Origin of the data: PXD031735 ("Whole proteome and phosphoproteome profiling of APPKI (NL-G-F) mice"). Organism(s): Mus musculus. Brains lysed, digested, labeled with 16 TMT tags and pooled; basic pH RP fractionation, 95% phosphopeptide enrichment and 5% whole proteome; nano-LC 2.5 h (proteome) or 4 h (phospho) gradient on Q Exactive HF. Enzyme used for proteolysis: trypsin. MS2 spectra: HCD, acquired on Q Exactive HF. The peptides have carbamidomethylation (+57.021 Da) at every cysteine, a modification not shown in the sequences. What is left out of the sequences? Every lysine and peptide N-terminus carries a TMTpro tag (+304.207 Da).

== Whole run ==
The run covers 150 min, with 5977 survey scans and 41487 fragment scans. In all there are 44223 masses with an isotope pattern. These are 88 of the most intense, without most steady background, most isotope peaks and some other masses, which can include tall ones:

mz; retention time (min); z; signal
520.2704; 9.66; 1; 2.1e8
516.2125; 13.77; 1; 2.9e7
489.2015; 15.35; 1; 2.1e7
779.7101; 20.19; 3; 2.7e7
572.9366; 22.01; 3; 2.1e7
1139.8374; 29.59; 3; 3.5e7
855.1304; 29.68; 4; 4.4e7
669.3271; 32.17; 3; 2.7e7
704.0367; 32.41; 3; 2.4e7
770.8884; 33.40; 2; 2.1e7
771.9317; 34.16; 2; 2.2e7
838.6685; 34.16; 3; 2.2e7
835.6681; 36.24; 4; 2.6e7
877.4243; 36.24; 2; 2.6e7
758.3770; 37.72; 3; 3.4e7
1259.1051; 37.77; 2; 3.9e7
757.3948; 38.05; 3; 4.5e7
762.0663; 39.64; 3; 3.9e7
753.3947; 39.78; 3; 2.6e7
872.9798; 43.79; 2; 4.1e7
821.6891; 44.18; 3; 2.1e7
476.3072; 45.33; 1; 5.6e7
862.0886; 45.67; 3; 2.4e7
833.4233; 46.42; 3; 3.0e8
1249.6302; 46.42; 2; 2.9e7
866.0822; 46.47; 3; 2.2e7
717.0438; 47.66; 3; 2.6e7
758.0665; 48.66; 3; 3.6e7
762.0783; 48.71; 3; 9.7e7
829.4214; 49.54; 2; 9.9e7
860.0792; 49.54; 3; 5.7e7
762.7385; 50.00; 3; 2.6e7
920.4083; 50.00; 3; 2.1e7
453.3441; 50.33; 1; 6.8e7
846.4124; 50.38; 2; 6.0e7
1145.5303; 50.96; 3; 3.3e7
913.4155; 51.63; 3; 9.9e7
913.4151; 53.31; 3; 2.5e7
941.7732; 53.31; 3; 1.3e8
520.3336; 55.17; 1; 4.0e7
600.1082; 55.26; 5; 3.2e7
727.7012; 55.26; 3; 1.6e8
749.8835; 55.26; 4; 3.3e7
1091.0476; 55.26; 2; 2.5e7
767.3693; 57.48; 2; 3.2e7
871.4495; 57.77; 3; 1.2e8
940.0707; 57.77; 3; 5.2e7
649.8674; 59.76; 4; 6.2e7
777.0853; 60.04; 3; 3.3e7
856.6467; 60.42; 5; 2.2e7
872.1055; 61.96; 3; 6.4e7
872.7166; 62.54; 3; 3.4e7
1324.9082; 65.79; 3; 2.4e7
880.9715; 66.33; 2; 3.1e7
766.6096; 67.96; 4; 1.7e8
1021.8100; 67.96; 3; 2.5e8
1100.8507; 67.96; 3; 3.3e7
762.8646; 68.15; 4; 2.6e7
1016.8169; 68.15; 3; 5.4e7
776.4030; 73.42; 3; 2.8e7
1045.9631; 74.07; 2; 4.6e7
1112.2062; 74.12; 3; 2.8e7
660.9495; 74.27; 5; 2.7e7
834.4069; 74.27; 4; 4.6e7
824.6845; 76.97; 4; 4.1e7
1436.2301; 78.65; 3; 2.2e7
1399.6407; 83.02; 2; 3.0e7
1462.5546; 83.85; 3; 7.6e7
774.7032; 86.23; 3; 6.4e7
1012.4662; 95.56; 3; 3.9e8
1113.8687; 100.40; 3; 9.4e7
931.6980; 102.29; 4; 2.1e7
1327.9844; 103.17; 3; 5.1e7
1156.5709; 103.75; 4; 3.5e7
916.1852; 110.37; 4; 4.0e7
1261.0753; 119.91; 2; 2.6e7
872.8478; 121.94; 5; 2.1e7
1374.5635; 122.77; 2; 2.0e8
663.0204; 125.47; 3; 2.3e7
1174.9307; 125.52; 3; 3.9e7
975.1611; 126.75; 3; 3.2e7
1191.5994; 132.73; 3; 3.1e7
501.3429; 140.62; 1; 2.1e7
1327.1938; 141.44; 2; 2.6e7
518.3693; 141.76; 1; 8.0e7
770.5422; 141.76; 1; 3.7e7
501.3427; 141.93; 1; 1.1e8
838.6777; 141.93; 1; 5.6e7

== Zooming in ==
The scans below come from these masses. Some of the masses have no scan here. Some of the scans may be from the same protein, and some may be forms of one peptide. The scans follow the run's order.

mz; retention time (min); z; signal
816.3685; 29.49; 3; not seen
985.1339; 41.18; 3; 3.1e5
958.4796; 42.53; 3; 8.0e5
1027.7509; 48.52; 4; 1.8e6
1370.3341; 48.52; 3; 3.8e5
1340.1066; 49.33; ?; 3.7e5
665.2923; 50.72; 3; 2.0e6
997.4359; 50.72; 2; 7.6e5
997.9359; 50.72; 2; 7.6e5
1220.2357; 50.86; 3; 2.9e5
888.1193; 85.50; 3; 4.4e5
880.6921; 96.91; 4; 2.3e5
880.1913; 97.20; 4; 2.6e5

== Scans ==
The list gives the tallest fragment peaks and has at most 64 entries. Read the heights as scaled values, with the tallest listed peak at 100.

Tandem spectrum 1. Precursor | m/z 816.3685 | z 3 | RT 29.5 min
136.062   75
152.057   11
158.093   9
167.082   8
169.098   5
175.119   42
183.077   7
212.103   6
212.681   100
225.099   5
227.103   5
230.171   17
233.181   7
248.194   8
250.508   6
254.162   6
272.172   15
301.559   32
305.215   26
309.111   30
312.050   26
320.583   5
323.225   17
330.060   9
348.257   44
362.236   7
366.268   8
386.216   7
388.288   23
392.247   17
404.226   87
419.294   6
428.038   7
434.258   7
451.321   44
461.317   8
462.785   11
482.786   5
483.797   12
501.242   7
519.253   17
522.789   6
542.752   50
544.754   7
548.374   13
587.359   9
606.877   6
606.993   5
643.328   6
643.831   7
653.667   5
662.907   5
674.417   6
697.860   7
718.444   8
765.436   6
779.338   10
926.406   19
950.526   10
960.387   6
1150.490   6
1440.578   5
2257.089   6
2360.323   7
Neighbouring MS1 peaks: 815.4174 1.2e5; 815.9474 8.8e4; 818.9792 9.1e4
Ions assigned: 175.119 y1, 404.226 y4, 519.253 y5, 779.338 y7, 926.406 y8, 1150.490 y10, 461.317 b1, 158.093 y1-NH3, 386.216 y4-H2O, 501.242 y5-H2O, 587.359 b3-H3PO4, 643.328 b10-H3PO4²⁺, 305.215 whole tag, 643.831 b10-H3PO4²⁺ 13C
Candidate: RGS[Phospho]GEPAEQSHFMEDGTAR with an M+1 precursor
Match probability: 90%
Runners-up: RGSGEPAEQS[Phospho]HFMEDGTAR with an M+1 precursor (5%)
Source protein: Caskin-1 (Caskin1, Q6P9K8)

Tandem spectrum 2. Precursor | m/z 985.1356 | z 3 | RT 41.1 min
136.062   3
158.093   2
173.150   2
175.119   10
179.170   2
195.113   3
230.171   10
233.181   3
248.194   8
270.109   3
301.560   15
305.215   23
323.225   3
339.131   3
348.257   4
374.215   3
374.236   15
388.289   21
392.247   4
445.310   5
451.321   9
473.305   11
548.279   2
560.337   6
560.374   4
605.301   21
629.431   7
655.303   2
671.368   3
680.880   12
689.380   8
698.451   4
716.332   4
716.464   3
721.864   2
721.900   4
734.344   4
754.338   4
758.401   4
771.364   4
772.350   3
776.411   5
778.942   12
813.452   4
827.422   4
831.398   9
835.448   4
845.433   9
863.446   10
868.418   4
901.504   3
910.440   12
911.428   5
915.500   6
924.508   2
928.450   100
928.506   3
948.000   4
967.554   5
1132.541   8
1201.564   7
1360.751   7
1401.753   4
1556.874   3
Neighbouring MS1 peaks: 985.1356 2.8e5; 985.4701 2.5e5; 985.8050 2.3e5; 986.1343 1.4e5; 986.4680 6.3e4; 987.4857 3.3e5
Ions assigned: 175.119 y1, 374.215 y4, 548.279 y6, 605.301 y7, 734.344 y8, 831.398 y9, 928.450 y10, 1360.751 y11, 680.880 y11²⁺, 1556.874 y13, 778.942 y13²⁺, 392.247 b1, 158.093 y1-NH3, 716.332 y8-H2O, 910.440 y10-H2O, 911.428 y10-NH3, 721.900 y12-NH3²⁺, 813.452 y14-H3PO4²⁺, 948.000 y17-H3PO4²⁺, 473.305 b2-H2O, 560.337 b3-H3PO4, 689.380 b4-H3PO4, 776.411 b5-H3PO4, 863.446 b6-H3PO4, 1132.541 b9-H3PO4, 195.113 internal PP, 270.109 internal PGD, 629.431 internal PVK, 305.215 whole tag
Candidate: SVS[Phospho]ESSPGDS[Phospho]PVKPPEGSSGAAR
Match probability: 50%
Runners-up: S[Phospho]VSESSPGDS[Phospho]PVKPPEGSSGAAR (35%); SVSESS[Phospho]PGDS[Phospho]PVKPPEGSSGAAR (10%)
Source protein: Caskin-1 (Caskin1, Q6P9K8)

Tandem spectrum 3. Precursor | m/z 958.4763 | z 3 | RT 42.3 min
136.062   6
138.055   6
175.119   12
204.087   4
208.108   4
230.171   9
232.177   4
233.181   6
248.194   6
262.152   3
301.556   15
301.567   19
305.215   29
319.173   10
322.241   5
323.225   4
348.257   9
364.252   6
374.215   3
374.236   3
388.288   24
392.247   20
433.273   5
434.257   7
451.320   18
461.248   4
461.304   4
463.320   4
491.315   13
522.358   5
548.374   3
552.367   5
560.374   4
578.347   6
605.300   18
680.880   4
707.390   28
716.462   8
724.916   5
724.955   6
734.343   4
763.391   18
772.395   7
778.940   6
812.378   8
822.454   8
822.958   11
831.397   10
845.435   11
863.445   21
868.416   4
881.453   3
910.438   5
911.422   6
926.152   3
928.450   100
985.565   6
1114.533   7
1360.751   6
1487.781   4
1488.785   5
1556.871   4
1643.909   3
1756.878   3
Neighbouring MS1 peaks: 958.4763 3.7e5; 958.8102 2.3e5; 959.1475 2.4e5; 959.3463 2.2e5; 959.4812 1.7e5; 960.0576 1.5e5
Ions assigned: 175.119 y1, 374.215 y4, 461.248 y5, 605.300 y7, 734.343 y8, 831.397 y9, 928.450 y10, 1360.751 y11, 680.880 y11²⁺, 1556.871 y13, 778.940 y13²⁺, 1643.909 y14, 822.454 y14²⁺, 392.247 b1, 491.315 b2, 578.347 b3, 707.390 b4, 910.438 y10-H2O, 911.422 y10-NH3, 863.445 b6-H3PO4, 364.252 a1, 463.320 a2, 716.462 internal SPVK, 305.215 whole tag, 822.958 y14²⁺ 13C
Candidate: SVSESS[Phospho]PGDSPVKPPEGSSGAAR
Match probability: 70%
Runners-up: SVSES[Phospho]SPGDSPVKPPEGSSGAAR (20%); SVSESSPGDS[Phospho]PVKPPEGSSGAAR (10%)
Source protein: Caskin-1 (Caskin1, Q6P9K8)

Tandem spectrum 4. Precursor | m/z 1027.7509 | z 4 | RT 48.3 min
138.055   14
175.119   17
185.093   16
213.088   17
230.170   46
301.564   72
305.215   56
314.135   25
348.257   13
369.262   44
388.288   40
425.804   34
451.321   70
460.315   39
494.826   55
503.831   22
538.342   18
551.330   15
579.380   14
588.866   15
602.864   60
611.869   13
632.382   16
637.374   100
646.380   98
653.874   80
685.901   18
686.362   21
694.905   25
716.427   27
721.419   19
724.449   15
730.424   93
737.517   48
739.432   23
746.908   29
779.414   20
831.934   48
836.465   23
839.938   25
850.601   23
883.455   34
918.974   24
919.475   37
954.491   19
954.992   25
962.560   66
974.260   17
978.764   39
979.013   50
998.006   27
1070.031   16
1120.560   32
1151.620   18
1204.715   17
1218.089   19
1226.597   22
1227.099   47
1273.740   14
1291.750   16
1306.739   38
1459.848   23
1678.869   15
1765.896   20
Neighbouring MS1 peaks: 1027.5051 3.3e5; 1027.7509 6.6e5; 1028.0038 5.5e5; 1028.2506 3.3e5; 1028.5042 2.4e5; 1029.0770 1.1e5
Ions assigned: 451.321 y1, 579.380 y2, 962.560 y6, 1306.739 y9, 653.874 y9²⁺, 746.908 y11²⁺, 1678.869 y13, 839.938 y13²⁺, 1765.896 y14, 883.455 y14²⁺, 918.974 y15²⁺, 954.491 y16²⁺, 998.006 y17²⁺, 1070.031 y19²⁺, 1120.560 y20²⁺, 1226.597 y22²⁺, 737.517 b1, 369.262 b1²⁺, 850.601 b2, 425.804 b2²⁺, 1218.089 y22-NH3²⁺, 460.315 b3-H3PO4²⁺, 503.831 b4-H3PO4²⁺, 611.869 b6-H3PO4²⁺, 779.414 b9-H3PO4²⁺, 314.135 internal PDT, 305.215 whole tag, 919.475 y15²⁺ 13C, 954.992 y16²⁺ 13C, 1227.099 y22²⁺ 13C
Candidate: KLS[Phospho]SSES[Phospho]PAPDTGSSAASGEADTSRPGTQQK with an M+1 precursor
Match probability: 75%
Runners-up: KLSS[Phospho]SES[Phospho]PAPDTGSSAASGEADTSRPGTQQK with an M+1 precursor (20%)
Source protein: Kinesin-like protein KIF21A (Kif21a, Q9QXL2)

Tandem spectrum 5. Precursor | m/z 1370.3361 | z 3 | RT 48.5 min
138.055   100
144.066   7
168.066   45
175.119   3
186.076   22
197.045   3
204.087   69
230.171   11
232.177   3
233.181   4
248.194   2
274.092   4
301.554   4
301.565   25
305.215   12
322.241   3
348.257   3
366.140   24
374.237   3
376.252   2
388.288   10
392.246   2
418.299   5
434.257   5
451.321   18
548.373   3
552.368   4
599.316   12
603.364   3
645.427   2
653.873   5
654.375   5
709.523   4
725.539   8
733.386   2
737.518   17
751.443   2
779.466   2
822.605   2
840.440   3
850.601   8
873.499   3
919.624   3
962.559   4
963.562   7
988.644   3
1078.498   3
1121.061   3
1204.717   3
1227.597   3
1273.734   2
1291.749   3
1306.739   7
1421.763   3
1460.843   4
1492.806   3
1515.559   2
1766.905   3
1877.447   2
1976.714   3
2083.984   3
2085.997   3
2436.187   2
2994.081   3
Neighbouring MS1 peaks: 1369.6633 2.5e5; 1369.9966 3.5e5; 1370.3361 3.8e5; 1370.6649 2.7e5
Ions assigned: 451.321 y1, 962.559 y6, 1306.739 y9, 653.873 y9²⁺, 1421.763 y10, 1492.806 y11, 737.518 b1, 850.601 b2, 919.624 b3-H3PO4, 709.523 a1, 822.605 a2, 305.215 whole tag, 654.375 y9²⁺ 13C, 963.562 y6 13C
Candidate: KLS[Phospho]SSES[Phospho]PAPDTGSSAASGEADTSRPGTQQK with an M+2 precursor
Match probability: 10%
Runners-up: KLSS[Phospho]SES[Phospho]PAPDTGSSAASGEADTSRPGTQQK with an M+2 precursor (5%); KLSSSES[Phospho]PAPDTGSSAAS[Phospho]GEADTSRPGTQQK with an M+2 precursor (5%); KLSSS[Phospho]ES[Phospho]PAPDTGSSAASGEADTSRPGTQQK with an M+2 precursor (5%)
Source protein: Kinesin-like protein KIF21A (Kif21a, Q9QXL2), if the peptide is right

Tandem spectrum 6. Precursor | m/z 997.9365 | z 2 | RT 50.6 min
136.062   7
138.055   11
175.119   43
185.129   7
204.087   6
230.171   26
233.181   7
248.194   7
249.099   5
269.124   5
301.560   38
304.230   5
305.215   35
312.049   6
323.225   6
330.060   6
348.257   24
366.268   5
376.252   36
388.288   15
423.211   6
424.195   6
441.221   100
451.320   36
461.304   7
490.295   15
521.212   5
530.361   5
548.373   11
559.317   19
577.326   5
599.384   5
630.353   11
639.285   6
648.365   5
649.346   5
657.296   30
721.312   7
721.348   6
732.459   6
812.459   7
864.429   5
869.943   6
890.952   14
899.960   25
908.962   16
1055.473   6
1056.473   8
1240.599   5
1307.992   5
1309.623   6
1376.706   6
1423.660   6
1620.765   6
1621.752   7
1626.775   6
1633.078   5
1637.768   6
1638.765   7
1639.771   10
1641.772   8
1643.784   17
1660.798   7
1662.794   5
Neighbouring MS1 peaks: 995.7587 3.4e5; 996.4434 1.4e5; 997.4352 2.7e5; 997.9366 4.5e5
Ions assigned: 175.119 y1, 441.221 y3, 657.296 y5, 376.252 b1, 490.295 b2, 577.326 b3, 648.365 b4, 423.211 y3-H2O, 424.195 y3-NH3, 639.285 y5-H2O, 559.317 b3-H2O, 630.353 b4-H2O, 348.257 a1, 305.215 whole tag
Candidate: ANSALS[Phospho]LT[Phospho]DTDHER with an M+1 precursor
Match probability: 30%
Runners-up: ANS[Phospho]ALS[Phospho]LTDTDHER with an M+1 precursor (30%); ANS[Phospho]ALSLT[Phospho]DTDHER with an M+1 precursor (10%); ANS[Phospho]ALSLTDT[Phospho]DHER with an M+1 precursor (5%)
Source protein: Teneurin-1 (Tenm1, Q9WTS4)

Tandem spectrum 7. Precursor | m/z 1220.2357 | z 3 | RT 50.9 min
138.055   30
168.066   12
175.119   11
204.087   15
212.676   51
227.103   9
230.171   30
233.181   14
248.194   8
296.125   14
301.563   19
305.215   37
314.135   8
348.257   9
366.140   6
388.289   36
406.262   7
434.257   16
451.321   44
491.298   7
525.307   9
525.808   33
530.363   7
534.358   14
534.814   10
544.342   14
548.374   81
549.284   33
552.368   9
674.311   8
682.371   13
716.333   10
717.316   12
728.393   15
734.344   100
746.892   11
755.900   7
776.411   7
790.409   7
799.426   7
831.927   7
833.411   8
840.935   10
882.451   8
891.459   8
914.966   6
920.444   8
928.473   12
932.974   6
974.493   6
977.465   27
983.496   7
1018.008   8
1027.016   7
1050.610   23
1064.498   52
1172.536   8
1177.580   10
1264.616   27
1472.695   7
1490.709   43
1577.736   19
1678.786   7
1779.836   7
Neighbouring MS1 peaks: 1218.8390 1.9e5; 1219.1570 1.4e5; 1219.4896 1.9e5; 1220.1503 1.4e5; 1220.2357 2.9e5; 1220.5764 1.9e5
Ions assigned: 175.119 y1, 734.344 y8, 833.411 y9, 920.444 y10, 977.465 y11, 1064.498 y12, 1177.580 y13, 1264.616 y14, 1490.709 y16, 1577.736 y17, 1678.786 y18, 1779.836 y19, 434.257 b1, 549.284 b2, 491.298 b3²⁺, 716.333 y8-H2O, 717.316 y8-NH3, 1472.695 y16-H2O, 1050.610 b4-H3PO4, 525.808 b4-H3PO4²⁺, 682.371 b7-H3PO4²⁺, 746.892 b8-H3PO4²⁺, 790.409 b9-H3PO4²⁺, 840.935 b10-H3PO4²⁺, 891.459 b11-H3PO4²⁺, 406.262 a1, 227.103 internal PE, 296.125 internal PSE-H2O, 314.135 internal PSE, 305.215 whole tag
Candidate: EDKS[Phospho]PSEESTTTTSPESISGSVPSSGSSGR
Match probability: 80%
Runners-up: EDKSPS[Phospho]EESTTTTSPESISGSVPSSGSSGR (5%)
Source protein: UV excision repair protein RAD23 homolog A (Rad23a, P54726)

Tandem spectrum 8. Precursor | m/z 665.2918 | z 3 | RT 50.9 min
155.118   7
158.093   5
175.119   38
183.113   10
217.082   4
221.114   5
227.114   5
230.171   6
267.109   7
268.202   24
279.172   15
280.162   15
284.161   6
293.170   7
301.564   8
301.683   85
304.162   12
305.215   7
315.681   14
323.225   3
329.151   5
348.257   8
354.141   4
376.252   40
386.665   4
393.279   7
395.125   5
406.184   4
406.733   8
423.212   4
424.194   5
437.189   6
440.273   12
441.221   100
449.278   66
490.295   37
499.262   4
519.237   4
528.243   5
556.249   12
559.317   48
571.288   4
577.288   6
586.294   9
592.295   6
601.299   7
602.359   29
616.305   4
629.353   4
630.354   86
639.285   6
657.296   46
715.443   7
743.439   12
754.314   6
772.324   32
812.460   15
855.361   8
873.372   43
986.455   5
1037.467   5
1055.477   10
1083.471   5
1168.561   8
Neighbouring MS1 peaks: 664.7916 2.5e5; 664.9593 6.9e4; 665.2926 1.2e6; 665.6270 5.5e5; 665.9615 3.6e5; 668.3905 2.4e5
Ions assigned: 175.119 y1, 304.162 y2, 441.221 y3, 221.114 y3²⁺, 556.249 y4, 329.151 y5²⁺, 772.324 y6, 386.665 y6²⁺, 873.372 y7, 437.189 y7²⁺, 986.455 y8, 376.252 b1, 490.295 b2, 657.296 b3, 158.093 y1-NH3, 423.212 y3-H2O, 424.194 y3-NH3, 754.314 y6-H2O, 855.361 y7-H2O, 1055.477 y9-H3PO4, 528.243 y9-H3PO4²⁺, 1168.561 y10-H3PO4, 559.317 b3-H3PO4, 639.285 b3-H2O, 630.354 b4-H3PO4, 743.439 b5-H3PO4, 348.257 a1, 217.082 internal TD, 267.109 internal HE, 354.141 internal TDH, 305.215 whole tag
Candidate: ANS[Phospho]ALS[Phospho]LTDTDHER
Match probability: 99%
Runners-up: none
Source protein: Teneurin-1 (Tenm1, Q9WTS4)

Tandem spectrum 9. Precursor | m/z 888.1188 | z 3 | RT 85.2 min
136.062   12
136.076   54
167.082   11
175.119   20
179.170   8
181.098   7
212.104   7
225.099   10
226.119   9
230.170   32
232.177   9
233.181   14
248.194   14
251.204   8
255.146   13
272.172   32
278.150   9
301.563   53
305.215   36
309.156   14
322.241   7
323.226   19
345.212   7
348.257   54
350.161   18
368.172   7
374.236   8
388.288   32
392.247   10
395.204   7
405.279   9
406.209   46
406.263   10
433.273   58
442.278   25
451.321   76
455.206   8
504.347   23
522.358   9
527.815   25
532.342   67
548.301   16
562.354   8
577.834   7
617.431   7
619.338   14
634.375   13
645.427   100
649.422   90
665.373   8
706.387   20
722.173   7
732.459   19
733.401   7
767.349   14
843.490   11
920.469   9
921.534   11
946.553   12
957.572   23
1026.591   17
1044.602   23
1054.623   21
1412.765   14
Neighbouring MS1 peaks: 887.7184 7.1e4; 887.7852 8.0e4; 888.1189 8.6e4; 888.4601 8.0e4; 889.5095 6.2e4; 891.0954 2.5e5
Ions assigned: 451.321 y1, 649.422 y3, 433.273 b1, 532.342 b2, 645.427 b3, 957.572 b7, 1044.602 b8, 732.459 y4-H3PO4, 1054.623 y7-H3PO4, 527.815 y7-H3PO4²⁺, 1026.591 b8-H2O, 706.387 b11-H3PO4²⁺, 405.279 a1, 504.347 a2, 617.431 a3, 225.099 internal SH, 226.119 internal PQ, 305.215 whole tag
Candidate: QVLPSGASHFT[Phospho]PPQT[Phospho]PTK with an M+1 precursor
Match probability: 75%
Runners-up: none
Source protein: Caskin-1 (Caskin1, Q6P9K8), if the peptide is right

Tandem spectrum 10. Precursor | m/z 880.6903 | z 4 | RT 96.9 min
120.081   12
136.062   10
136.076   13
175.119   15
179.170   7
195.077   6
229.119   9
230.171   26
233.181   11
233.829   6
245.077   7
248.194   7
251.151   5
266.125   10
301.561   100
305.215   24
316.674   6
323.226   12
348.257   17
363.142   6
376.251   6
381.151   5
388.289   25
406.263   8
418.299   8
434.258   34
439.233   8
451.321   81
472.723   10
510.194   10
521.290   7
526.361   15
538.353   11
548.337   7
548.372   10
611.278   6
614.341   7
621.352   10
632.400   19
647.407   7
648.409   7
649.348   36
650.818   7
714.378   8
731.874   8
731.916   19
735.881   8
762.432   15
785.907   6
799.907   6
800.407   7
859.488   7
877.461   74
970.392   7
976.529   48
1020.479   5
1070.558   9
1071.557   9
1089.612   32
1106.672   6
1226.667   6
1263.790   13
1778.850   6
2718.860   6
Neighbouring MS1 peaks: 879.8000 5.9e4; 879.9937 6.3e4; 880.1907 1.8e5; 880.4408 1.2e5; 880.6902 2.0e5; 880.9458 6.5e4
Ions assigned: 451.321 y1, 434.258 b1, 521.290 b2, 649.348 b3, 762.432 b4, 877.461 b5, 976.529 b6, 1089.612 b7, 1226.667 b8, 799.907 b11²⁺, 526.361 y4-H3PO4²⁺, 1263.790 y6-H3PO4, 632.400 y6-H3PO4²⁺, 406.263 a1, 621.352 a3, 229.119 internal ID, 245.077 internal DE, 251.151 internal LH, 266.125 internal HQ, 381.151 internal HQD, 510.194 internal HQDE, 136.076 immonium Y, 305.215 whole tag, 800.407 b11²⁺ 13C
Candidate: ESQIDVLHQDELDS[Phospho]YPDS[Phospho]VKK with an M+2 precursor
Match probability: 55%
Runners-up: ESQIDVLHQDELDSY[Phospho]PDS[Phospho]VKK with an M+2 precursor (40%)
Source protein: Nectin-3 (Nectin3, Q9JLB9)

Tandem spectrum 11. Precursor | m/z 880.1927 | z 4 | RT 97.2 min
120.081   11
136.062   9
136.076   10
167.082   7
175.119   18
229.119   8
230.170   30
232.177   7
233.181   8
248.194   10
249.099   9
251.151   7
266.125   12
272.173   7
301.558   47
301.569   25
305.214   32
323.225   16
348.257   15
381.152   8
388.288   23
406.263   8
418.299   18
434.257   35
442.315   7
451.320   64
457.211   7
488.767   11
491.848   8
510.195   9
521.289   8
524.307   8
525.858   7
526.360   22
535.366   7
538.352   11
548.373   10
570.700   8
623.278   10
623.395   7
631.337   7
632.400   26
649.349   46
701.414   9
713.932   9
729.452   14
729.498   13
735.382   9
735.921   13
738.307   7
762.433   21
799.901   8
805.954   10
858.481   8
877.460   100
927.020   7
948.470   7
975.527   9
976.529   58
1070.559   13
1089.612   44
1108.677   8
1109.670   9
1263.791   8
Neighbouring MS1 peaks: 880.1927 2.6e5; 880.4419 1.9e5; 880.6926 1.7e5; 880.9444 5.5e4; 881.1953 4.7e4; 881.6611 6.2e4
Ions assigned: 451.320 y1, 442.315 y2²⁺, 491.848 y3²⁺, 434.257 b1, 521.289 b2, 649.349 b3, 762.433 b4, 877.460 b5, 976.529 b6, 1089.612 b7, 735.382 b10²⁺, 799.901 b11²⁺, 526.360 y4-H3PO4²⁺, 1263.791 y6-H3PO4, 632.400 y6-H3PO4²⁺, 713.932 y7-H3PO4²⁺, 631.337 b3-H2O, 948.470 b14-H3PO4²⁺, 406.263 a1, 229.119 internal ID, 251.151 internal LH, 266.125 internal HQ, 381.152 internal HQD, 510.195 internal HQDE, 136.076 immonium Y, 305.214 whole tag
Candidate: ESQIDVLHQDELDS[Phospho]YPDS[Phospho]VKK
Match probability: 95%
Runners-up: none
Source protein: Nectin-3 (Nectin3, Q9JLB9)

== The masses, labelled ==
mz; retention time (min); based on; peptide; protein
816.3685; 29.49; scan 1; RGS[Phospho]GEPAEQSHFMEDGTAR with an M+1 precursor (site uncertain); Caskin1
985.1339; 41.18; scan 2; SVS[Phospho]ESSPGDS[Phospho]PVKPPEGSSGAAR (site uncertain); Caskin1
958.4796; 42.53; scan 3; SVSESS[Phospho]PGDSPVKPPEGSSGAAR (site uncertain); Caskin1
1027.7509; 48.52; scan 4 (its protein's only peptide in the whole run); KLS[Phospho]SSES[Phospho]PAPDTGSSAASGEADTSRPGTQQK with an M+1 precursor (site uncertain); Kif21a (rests on one peptide)
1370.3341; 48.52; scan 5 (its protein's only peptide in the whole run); KLS[Phospho]SSES[Phospho]PAPDTGSSAASGEADTSRPGTQQK with an M+2 precursor (only a guess); Kif21a, if the peptide is right (rests on one peptide)
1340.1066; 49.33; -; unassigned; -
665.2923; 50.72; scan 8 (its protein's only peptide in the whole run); ANS[Phospho]ALS[Phospho]LTDTDHER; Tenm1 (rests on one peptide)
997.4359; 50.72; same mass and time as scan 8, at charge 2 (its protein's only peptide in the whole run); ANS[Phospho]ALS[Phospho]LTDTDHER; Tenm1 (rests on one peptide)
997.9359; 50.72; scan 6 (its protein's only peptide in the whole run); ANSALS[Phospho]LT[Phospho]DTDHER with an M+1 precursor (site uncertain); Tenm1 (rests on one peptide)
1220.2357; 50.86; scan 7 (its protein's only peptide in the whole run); EDKS[Phospho]PSEESTTTTSPESISGSVPSSGSSGR (site uncertain); Rad23a (rests on one peptide)
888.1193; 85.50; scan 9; QVLPSGASHFT[Phospho]PPQT[Phospho]PTK with an M+1 precursor (uncertain); Caskin1, if the peptide is right
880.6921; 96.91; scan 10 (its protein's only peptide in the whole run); ESQIDVLHQDELDS[Phospho]YPDS[Phospho]VKK with an M+2 precursor (site uncertain); Nectin3 (rests on one peptide)
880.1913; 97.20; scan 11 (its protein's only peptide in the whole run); ESQIDVLHQDELDS[Phospho]YPDS[Phospho]VKK; Nectin3 (rests on one peptide)

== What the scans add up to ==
- Scans 1, 2 and 3: 2 peptides of Caskin-1 (Caskin1, Q6P9K8). These scans cover residues 423-445 and 1081-1099 of its 1431 residues. Scan 9 may belong here too.